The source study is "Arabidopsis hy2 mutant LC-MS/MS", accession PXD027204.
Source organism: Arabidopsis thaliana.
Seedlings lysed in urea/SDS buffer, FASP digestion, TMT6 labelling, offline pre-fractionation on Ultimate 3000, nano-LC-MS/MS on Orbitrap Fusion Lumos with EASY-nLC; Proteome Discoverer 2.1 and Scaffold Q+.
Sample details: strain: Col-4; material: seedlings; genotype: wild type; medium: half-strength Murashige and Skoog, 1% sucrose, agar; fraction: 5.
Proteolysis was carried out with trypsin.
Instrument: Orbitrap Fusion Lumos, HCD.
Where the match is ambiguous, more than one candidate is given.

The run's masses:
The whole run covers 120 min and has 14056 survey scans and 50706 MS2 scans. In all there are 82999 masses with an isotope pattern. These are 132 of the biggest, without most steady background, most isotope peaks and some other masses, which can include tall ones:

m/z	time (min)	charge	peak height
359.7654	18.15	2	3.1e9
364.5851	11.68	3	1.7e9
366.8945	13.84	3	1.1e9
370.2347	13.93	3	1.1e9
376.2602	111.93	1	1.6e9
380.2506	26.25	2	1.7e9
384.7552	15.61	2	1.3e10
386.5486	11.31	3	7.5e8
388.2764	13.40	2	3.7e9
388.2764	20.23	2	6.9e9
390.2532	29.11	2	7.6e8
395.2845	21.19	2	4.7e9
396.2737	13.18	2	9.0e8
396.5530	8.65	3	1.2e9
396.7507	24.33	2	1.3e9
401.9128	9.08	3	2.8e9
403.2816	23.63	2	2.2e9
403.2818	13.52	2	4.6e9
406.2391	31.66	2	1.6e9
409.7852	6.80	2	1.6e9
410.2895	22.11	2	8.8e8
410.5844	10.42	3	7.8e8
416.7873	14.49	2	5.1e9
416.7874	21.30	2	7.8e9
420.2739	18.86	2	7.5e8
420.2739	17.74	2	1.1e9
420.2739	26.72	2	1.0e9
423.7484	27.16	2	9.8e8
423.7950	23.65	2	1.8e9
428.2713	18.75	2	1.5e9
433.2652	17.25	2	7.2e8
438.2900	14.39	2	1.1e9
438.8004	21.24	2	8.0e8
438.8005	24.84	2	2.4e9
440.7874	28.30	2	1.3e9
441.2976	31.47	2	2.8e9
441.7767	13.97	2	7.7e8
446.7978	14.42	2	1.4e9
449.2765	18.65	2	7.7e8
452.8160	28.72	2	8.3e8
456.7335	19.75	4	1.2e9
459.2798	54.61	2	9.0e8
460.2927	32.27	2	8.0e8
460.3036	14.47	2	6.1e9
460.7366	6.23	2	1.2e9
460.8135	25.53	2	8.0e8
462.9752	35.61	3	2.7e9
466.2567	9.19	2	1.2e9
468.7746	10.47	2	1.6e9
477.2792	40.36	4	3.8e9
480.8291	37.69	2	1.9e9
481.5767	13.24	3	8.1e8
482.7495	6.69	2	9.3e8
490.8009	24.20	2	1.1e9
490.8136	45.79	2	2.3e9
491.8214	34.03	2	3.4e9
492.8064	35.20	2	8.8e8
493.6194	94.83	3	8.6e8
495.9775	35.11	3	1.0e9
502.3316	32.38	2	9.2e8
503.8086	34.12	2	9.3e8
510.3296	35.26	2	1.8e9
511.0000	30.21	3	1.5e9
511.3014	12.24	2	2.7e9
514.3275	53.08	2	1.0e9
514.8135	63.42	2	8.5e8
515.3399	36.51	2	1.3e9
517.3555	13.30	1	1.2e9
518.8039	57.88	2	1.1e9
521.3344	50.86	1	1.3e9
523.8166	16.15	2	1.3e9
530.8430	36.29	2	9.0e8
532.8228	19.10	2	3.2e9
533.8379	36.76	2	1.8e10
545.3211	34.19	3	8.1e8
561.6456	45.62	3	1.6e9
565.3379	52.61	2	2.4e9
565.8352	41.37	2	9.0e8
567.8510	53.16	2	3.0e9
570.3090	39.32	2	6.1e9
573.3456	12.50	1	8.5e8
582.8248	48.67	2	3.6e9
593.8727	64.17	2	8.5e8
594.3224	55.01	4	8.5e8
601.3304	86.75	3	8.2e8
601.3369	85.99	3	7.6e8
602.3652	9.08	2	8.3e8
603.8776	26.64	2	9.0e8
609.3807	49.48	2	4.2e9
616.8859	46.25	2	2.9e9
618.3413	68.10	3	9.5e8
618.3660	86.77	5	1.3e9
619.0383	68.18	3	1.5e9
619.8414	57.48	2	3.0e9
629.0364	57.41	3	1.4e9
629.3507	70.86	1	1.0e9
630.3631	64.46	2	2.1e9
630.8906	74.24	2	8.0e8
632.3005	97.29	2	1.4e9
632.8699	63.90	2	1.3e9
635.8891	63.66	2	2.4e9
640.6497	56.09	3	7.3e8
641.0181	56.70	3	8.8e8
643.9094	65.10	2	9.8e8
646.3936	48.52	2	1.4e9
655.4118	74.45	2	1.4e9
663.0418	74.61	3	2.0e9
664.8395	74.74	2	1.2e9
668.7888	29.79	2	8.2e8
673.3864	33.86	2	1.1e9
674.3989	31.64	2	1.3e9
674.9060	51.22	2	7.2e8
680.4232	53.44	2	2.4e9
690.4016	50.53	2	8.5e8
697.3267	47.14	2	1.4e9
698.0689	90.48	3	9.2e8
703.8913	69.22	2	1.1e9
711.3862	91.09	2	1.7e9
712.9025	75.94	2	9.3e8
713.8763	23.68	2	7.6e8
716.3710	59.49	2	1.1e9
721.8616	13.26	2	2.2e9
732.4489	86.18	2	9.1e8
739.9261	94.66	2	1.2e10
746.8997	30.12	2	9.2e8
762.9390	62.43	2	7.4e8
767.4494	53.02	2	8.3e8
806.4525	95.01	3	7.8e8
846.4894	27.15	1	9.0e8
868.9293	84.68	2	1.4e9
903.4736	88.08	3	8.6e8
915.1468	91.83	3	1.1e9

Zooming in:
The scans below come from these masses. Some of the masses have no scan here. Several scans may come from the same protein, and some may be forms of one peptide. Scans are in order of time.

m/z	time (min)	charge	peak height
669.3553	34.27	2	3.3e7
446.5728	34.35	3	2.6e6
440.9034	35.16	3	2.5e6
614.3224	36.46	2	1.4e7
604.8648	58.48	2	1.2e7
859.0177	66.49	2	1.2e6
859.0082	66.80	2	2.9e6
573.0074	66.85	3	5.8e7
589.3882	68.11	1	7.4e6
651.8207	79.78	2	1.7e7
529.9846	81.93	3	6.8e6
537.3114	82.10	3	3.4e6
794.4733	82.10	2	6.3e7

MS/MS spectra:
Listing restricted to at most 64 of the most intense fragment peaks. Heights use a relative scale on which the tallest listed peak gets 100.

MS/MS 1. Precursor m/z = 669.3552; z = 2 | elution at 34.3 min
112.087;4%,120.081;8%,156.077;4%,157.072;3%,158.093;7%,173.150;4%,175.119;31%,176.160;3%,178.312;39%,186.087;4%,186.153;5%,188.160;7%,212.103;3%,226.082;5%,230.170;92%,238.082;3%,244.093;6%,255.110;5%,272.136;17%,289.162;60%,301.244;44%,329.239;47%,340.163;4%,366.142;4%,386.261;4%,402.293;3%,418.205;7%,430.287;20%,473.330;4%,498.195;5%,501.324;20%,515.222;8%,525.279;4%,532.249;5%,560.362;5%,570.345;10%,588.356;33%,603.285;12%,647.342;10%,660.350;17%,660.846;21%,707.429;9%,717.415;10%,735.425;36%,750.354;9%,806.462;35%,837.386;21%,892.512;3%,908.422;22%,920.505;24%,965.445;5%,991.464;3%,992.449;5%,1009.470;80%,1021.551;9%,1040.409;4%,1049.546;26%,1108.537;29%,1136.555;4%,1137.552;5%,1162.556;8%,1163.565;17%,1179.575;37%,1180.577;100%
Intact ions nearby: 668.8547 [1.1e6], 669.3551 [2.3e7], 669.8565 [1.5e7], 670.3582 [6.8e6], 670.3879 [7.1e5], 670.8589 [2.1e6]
Peak annotations: y1 = 175.119, y2 = 289.162, y3 = 418.205, y4 = 532.249, y5 = 603.285, y6 = 750.354, y7 = 837.386, y8 = 908.422, y9 = 1009.470, b1 = 329.239, b2 = 430.287, b3 = 501.324, b4 = 588.356, b5 = 735.425, b6 = 806.462, b7 = 920.505, b8 = 1049.546, y1-NH3 = 158.093, y2-NH3 = 272.136, y4-NH3 = 515.222, y9-H2O = 991.464, y9-NH3 = 992.449, b4-H2O = 570.345, b5-H2O = 717.415, a1 = 301.244, a2 = 402.293, a3 = 473.330, a4 = 560.362, a5 = 707.429, a7 = 892.512, a8 = 1021.551, parent-H2O(2+) = 660.350, parent-NH3(2+) = 660.846, internal AN = 186.087, internal NE-H2O = 226.082, internal NE = 244.093, Imm-R-NH3 = 112.087, Imm-F = 120.081, intact tag = 230.170
Potential peptides:
  (+229.16)-VTASFANENR [99%]
Protein: Monodehydroascorbate reductase, chloroplastic/mitochondrial (MDAR5, P92947)

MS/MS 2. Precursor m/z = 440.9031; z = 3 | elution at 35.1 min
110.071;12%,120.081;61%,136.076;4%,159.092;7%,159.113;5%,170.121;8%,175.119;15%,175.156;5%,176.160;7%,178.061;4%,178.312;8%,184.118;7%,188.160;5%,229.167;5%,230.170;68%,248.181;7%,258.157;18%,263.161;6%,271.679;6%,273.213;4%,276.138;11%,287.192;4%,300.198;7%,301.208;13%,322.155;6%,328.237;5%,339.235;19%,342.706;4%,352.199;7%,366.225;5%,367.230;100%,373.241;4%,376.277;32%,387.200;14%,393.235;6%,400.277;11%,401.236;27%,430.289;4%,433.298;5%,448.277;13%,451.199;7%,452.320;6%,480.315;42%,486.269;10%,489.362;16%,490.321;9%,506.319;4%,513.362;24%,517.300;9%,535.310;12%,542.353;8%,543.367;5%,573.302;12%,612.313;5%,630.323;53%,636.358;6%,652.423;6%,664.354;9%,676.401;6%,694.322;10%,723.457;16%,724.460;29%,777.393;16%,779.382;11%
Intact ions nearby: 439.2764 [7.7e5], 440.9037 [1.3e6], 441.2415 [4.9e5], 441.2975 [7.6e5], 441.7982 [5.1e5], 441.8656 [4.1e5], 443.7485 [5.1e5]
Peak annotations: y1 = 175.119, y2 = 322.155, y3 = 451.199, y6 = 694.322, b1 = 367.230, b1(2+) = 184.118, b2 = 480.315, b4(2+) = 342.706, y2-CH4SO = 258.157, y3-CH4SO = 387.200, y4-CH4SO = 486.269, y5-CH4SO = 573.302, y6-CH4SO = 630.323, y7-CH4SO = 777.393, a1 = 339.235, a2 = 452.320, Imm-H = 110.071, Imm-F = 120.081, intact tag = 230.170
Potential peptides:
  (+229.16)-HLFGSVEM(+15.99)R [99%]
Protein: Phenylalanine--tRNA ligase, chloroplastic/mitochondrial (At3g58140, Q94K73)

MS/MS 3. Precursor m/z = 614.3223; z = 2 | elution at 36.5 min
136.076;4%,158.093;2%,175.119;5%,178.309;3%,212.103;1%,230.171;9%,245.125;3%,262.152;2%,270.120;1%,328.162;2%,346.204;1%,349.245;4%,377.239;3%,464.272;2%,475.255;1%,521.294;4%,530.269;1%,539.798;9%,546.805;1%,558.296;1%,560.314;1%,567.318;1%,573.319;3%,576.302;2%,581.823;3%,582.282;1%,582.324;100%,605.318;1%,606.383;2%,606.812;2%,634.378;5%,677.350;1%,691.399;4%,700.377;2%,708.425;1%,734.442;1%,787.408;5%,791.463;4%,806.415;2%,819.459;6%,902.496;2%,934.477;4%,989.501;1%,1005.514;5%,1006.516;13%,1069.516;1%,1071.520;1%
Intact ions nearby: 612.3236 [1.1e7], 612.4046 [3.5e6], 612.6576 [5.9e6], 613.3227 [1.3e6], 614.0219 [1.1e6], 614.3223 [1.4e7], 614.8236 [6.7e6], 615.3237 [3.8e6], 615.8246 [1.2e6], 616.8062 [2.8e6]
Peak annotations: y1 = 175.119, y2 = 262.152, b1 = 377.239, b2 = 464.272, b3 = 521.294, b4 = 634.378, b5 = 691.399, b6 = 819.459, y1-NH3 = 158.093, y2-NH3 = 245.125, y5-CH4SO = 530.269, y7-CH4SO = 700.377, y8-CH4SO = 787.408, b7-CH4SO = 902.496, a1 = 349.245, a4 = 606.383, a6 = 791.463, parent-CH4SO(2+) = 582.324, parent-H2O(2+) = 605.318, intact tag = 230.171
Potential peptides:
  (+229.16)-FSGLGQM(+15.99)SR [99%]
Protein: Protein HIGH CHLOROPHYLL FLUORESCENCE PHENOTYPE 173, chloroplastic (HCF173, Q8W4D6)

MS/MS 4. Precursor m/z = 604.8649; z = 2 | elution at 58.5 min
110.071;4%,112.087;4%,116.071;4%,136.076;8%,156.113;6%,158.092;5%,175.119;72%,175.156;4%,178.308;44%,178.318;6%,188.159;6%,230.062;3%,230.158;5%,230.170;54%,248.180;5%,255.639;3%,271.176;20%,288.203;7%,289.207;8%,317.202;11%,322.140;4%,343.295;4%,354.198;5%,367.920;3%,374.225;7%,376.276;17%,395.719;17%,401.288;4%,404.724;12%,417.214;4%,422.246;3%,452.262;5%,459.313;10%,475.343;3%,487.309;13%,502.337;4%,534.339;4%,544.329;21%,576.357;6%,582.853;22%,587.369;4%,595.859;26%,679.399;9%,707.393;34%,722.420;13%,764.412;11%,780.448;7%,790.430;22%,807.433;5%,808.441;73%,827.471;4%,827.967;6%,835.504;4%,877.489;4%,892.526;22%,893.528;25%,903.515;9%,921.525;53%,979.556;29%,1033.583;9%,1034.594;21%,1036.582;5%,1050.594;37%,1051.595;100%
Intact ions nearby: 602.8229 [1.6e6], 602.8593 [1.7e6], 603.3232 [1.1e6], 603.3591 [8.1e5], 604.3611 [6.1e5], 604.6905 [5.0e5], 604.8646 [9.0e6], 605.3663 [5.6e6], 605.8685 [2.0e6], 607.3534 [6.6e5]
Peak annotations: y1 = 175.119, y2 = 288.203, y3 = 401.288, y4 = 502.337, y6 = 722.420, y7 = 835.504, y8 = 892.526, b1 = 317.202, b2 = 374.225, b3 = 487.309, b4 = 544.329, b5 = 707.393, b6 = 808.441, b7 = 921.525, y1-NH3 = 158.092, y2-NH3 = 271.176, b6-H2O = 790.430, b7-H2O = 903.515, a1 = 289.207, a3 = 459.313, a5 = 679.399, a6 = 780.448, a7 = 893.528, parent-H2O(2+) = 595.859, internal GYT = 322.140, Imm-R-NH3 = 112.087, Imm-Y = 136.076, intact tag = 230.170
Potential peptides:
  (+229.16)-SGLGYTIIR [99%]
Protein: Protein HIGH CHLOROPHYLL FLUORESCENCE PHENOTYPE 173, chloroplastic (HCF173, Q8W4D6)

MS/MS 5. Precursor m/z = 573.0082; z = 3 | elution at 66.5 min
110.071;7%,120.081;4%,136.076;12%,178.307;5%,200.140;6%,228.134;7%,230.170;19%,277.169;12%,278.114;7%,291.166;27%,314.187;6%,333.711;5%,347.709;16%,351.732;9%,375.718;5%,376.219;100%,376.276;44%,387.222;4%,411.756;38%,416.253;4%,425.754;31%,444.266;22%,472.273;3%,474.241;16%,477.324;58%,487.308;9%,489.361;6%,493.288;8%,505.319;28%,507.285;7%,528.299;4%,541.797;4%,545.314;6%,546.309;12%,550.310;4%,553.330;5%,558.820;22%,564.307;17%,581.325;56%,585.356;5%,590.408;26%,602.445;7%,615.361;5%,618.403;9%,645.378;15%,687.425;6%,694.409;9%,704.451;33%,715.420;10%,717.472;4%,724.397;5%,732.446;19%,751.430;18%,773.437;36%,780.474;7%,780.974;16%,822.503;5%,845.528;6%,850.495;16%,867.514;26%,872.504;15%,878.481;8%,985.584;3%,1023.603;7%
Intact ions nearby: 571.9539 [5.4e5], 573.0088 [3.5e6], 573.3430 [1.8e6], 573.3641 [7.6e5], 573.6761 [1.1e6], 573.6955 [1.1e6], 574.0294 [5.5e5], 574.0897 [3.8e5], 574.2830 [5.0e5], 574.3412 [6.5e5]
Peak annotations: y1 = 376.276, y2 = 477.324, y3 = 590.408, y4 = 704.451, y5 = 867.514, y7 = 1023.603, b2 = 444.266, b3 = 581.325, b3(2+) = 291.166, b4 = 694.409, b4(2+) = 347.709, b5 = 751.430, b5(2+) = 376.219, b6 = 850.495, b6(2+) = 425.754, b7(2+) = 507.285, b8(2+) = 564.307, y4-NH3 = 687.425, a3 = 553.330, a6 = 822.503, internal NL-CO = 200.140, internal NL = 228.134, internal YN = 278.114, Imm-H = 110.071, Imm-Y = 136.076, intact tag = 230.170
Potential peptides:
  (+229.16)-VDHLGVYNLTK(+229.16) [99%]
Protein: Protein HIGH CHLOROPHYLL FLUORESCENCE PHENOTYPE 173, chloroplastic (HCF173, Q8W4D6)
Probable second peptide in the scan: (+229.16)-QSTVQVLNIEK(+229.16), charge 3, m/z 573.01; its peaks: y2 = 505.319, b3 = 546.309, y3 = 618.403, b4 = 645.378, y4 = 732.446, b5 = 773.437, y5 = 845.528, b6 = 872.504, b7 = 985.584

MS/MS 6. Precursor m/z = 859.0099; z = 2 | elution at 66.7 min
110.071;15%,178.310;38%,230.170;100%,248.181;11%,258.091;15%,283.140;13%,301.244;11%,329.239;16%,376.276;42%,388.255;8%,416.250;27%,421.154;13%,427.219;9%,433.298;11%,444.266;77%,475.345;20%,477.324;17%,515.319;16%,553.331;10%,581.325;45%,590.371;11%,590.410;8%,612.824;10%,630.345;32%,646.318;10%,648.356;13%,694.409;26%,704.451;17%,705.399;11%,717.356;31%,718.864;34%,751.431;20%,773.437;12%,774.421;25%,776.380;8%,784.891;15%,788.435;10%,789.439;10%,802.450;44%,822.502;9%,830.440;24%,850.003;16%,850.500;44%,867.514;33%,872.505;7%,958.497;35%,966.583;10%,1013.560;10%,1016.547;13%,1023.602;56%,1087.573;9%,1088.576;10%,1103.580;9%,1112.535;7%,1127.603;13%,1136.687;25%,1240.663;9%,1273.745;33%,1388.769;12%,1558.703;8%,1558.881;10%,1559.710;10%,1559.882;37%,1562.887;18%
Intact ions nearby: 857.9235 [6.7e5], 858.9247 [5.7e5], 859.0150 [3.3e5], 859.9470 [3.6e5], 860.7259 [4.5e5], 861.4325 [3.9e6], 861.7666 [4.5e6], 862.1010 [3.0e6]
The same neutral mass as scan 5, in a different charge state and at about the same time. Shared peaks include scan 5's b5, b6, y1, y2, y3, y4, y5 and y7.
Peak annotations: y1 = 376.276, y2 = 477.324, y3 = 590.410, y4 = 704.451, y5 = 867.514, y6 = 966.583, y7 = 1023.602, y8 = 1136.687, y9 = 1273.745, y10 = 1388.769, b1 = 329.239, b2 = 444.266, b3 = 581.325, b4 = 694.409, b5 = 751.431, b6 = 850.500, b7 = 1013.560, b8 = 1127.603, a1 = 301.244, a3 = 553.331, a6 = 822.502, parent-H2O(2+) = 850.003, Imm-H = 110.071, intact tag = 230.170
Potential peptides:
  (+229.16)-VDHLGVYNLTK(+229.16) [99%]
Protein: Protein HIGH CHLOROPHYLL FLUORESCENCE PHENOTYPE 173, chloroplastic (HCF173, Q8W4D6)

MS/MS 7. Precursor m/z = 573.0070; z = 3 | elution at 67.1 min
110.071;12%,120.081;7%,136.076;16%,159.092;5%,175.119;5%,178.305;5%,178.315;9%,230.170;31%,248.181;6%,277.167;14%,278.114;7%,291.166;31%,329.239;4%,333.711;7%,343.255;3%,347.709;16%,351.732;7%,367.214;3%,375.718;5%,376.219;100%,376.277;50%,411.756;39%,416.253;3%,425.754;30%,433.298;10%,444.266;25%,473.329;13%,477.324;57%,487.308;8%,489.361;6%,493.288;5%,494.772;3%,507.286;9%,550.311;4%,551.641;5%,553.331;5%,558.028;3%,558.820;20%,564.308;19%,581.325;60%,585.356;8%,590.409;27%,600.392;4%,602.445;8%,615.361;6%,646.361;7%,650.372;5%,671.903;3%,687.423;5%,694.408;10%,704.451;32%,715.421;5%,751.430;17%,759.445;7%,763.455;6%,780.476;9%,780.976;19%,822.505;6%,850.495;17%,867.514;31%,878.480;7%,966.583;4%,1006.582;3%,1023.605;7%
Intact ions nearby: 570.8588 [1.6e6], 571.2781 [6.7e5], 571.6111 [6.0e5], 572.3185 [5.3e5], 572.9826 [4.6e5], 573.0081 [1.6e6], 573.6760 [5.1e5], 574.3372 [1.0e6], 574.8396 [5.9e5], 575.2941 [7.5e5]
The same precursor as scan 5. The peaks in common include that scan's b7(2+), b8(2+), y1, y2, y3, y4, y5 and y7.
Peak annotations: y1 = 376.277, y2 = 477.324, y3 = 590.409, y4 = 704.451, y5 = 867.514, y6 = 966.583, y7 = 1023.605, b1 = 329.239, b2 = 444.266, b3 = 581.325, b3(2+) = 291.166, b4 = 694.408, b4(2+) = 347.709, b5 = 751.430, b5(2+) = 376.219, b6 = 850.495, b6(2+) = 425.754, b7(2+) = 507.286, b8(2+) = 564.308, y4-NH3 = 687.423, y7-NH3 = 1006.582, b5-H2O(2+) = 367.214, a3 = 553.331, a6 = 822.505, internal YN = 278.114, Imm-H = 110.071, Imm-Y = 136.076, intact tag = 230.170
Potential peptides:
  (+229.16)-VDHLGVYNLTK(+229.16) [99%]
Protein: Protein HIGH CHLOROPHYLL FLUORESCENCE PHENOTYPE 173, chloroplastic (HCF173, Q8W4D6)

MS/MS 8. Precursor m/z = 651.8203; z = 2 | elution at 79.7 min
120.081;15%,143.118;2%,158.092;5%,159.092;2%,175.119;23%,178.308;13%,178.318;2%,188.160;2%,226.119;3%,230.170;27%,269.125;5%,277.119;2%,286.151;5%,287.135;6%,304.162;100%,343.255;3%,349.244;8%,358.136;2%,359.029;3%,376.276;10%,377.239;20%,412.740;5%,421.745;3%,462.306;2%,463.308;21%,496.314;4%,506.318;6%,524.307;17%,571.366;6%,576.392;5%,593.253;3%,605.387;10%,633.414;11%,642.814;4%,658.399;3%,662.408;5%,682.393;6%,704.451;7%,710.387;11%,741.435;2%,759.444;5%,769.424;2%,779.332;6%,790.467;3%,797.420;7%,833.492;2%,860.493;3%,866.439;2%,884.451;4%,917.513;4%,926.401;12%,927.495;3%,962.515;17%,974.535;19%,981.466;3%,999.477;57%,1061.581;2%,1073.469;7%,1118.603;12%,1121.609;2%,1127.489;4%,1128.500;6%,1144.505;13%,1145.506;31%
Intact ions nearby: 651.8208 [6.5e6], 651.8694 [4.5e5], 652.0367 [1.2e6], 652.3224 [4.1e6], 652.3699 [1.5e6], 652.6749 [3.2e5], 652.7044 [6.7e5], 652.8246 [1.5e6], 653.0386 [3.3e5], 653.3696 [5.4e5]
Peak annotations: y1 = 175.119, y2 = 304.162, y5 = 593.253, y6 = 779.332, y7 = 926.401, b1 = 377.239, b2 = 524.307, b3 = 710.387, b4 = 797.420, b5 = 884.451, b6 = 999.477, y1-NH3 = 158.092, y2-H2O = 286.151, y2-NH3 = 287.135, b5-H2O = 866.439, b6-H2O = 981.466, a1 = 349.244, a2 = 496.314, a3 = 682.393, a4 = 769.424, parent-H2O(2+) = 642.814, Imm-F = 120.081, Imm-W = 159.092, intact tag = 230.170
Potential peptides:
  (+229.16)-FFWSSDER [99%]
Protein: Phenylalanine--tRNA ligase, chloroplastic/mitochondrial (At3g58140, Q94K73)

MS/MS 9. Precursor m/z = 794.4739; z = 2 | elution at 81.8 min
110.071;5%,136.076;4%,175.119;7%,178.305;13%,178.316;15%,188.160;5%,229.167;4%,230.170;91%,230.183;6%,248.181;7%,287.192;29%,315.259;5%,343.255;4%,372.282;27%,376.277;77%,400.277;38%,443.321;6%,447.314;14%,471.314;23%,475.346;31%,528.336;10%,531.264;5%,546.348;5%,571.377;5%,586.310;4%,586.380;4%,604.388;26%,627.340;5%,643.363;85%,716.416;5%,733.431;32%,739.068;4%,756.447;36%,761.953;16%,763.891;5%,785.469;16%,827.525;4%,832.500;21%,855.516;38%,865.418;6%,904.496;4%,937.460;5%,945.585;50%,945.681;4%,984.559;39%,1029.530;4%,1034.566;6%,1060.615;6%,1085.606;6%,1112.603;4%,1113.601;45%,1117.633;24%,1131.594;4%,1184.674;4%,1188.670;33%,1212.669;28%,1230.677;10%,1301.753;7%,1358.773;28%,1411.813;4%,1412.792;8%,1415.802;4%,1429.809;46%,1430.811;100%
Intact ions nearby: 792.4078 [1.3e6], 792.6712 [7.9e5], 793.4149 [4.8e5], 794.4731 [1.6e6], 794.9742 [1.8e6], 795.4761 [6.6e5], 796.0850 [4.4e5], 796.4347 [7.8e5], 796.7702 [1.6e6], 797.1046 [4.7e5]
Peak annotations: y1 = 376.277, y2 = 475.346, y3 = 604.388, y4 = 733.431, y5 = 832.500, y6 = 945.585, y7 = 1060.615, y8 = 1117.633, y9 = 1188.670, y10 = 1301.753, b1 = 287.192, b2 = 400.277, b3 = 471.314, b4 = 528.336, b5 = 643.363, b6 = 756.447, b7 = 855.516, b8 = 984.559, b9 = 1113.601, b10 = 1212.669, y3-H2O = 586.380, a2 = 372.282, a3 = 443.321, a7 = 827.525, a9 = 1085.606, a10 = 1184.674, parent-H2O(2+) = 785.469, intact tag = 230.170
Potential peptides:
  (+229.16)-GIAGDLVEEVK(+229.16) [99%]
Protein: Phenylalanine--tRNA ligase, chloroplastic/mitochondrial (At3g58140, Q94K73)

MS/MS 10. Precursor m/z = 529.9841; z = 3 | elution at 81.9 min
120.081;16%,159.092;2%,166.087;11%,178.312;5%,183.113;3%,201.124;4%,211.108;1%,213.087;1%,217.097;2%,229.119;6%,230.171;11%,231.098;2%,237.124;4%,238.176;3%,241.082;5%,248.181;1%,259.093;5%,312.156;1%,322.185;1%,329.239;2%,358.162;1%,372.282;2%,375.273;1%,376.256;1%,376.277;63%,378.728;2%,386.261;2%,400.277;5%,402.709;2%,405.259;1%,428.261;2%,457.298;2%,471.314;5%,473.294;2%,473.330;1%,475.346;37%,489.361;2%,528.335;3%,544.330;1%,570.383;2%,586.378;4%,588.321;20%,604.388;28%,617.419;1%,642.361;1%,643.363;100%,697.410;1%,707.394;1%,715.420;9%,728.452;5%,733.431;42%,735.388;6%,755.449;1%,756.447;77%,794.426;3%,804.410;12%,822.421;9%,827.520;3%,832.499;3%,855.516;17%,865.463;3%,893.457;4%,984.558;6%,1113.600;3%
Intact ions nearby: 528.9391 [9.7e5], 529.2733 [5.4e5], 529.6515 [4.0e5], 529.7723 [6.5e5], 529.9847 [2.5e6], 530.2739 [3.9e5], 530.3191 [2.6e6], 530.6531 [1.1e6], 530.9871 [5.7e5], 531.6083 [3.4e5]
Same neutral mass as scan 9, in a different charge state and at about the same time. Recurring here: that scan's b7, b8, b9, y1, y2, y3, y4 and y5.
Peak annotations: y1 = 376.277, y2 = 475.346, y2(2+) = 238.176, y3 = 604.388, y4 = 733.431, y5 = 832.499, y6(2+) = 473.294, b2 = 400.277, b3 = 471.314, b4 = 528.335, b5 = 643.363, b6 = 756.447, b7 = 855.516, b8 = 984.558, b9 = 1113.600, y3-H2O = 586.378, y4-H2O = 715.420, a2 = 372.282, a6 = 728.452, a7 = 827.520, internal DL-CO = 201.124, internal DL = 229.119, internal EE-CO = 231.098, internal EE-H2O = 241.082, internal EE = 259.093, internal VEE = 358.162, intact tag = 230.171
Potential peptides:
  (+229.16)-GIAGDLVEEVK(+229.16) [99%]
Protein: Phenylalanine--tRNA ligase, chloroplastic/mitochondrial (At3g58140, Q94K73)

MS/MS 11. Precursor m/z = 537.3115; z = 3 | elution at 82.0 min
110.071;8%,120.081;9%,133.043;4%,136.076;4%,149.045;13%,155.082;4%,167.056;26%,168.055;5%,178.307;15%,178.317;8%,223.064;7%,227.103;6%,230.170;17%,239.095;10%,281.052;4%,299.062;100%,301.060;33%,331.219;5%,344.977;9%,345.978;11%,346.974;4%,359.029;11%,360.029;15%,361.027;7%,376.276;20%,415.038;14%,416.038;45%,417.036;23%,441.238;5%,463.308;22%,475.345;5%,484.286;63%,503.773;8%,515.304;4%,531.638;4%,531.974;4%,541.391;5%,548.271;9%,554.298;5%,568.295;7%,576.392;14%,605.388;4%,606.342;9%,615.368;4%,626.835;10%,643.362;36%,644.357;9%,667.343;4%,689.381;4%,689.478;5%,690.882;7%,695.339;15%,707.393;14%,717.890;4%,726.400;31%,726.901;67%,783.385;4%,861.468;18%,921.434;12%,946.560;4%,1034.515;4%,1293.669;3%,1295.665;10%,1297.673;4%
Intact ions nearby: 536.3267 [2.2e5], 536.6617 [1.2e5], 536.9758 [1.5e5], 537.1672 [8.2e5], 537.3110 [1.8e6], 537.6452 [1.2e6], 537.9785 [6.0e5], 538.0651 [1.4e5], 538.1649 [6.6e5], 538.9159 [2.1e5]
Peak annotations: no ion series assigned
Potential peptides: unidentified

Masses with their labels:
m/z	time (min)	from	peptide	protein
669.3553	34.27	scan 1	(+229.16)-VTASFANENR	MDAR5
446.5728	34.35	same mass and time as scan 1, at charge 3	(+229.16)-VTASFANENR	MDAR5
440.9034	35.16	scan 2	(+229.16)-HLFGSVEM(+15.99)R	At3g58140
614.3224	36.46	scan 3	(+229.16)-FSGLGQM(+15.99)SR	HCF173
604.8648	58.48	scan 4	(+229.16)-SGLGYTIIR	HCF173
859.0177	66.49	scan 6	(+229.16)-VDHLGVYNLTK(+229.16)	HCF173
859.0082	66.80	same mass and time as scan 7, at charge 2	(+229.16)-VDHLGVYNLTK(+229.16)	HCF173
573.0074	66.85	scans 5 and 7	(+229.16)-VDHLGVYNLTK(+229.16)	HCF173
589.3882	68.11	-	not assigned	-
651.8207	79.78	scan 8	(+229.16)-FFWSSDER	At3g58140
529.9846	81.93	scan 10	(+229.16)-GIAGDLVEEVK(+229.16)	At3g58140
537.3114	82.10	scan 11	not assigned	-
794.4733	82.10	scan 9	(+229.16)-GIAGDLVEEVK(+229.16)	At3g58140

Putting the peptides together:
- Scans 2, 8, 9 and 10: 3 peptides of Phenylalanine--tRNA ligase, chloroplastic/mitochondrial (At3g58140, Q94K73). These scans cover residues 236-244, 313-320 and 366-376 of its 429 residues.
- Scans 3, 4, 5, 6 and 7: 3 peptides of Protein HIGH CHLOROPHYLL FLUORESCENCE PHENOTYPE 173, chloroplastic (HCF173, Q8W4D6). These scans cover residues 124-132, 248-258 and 501-509 of its 598 residues.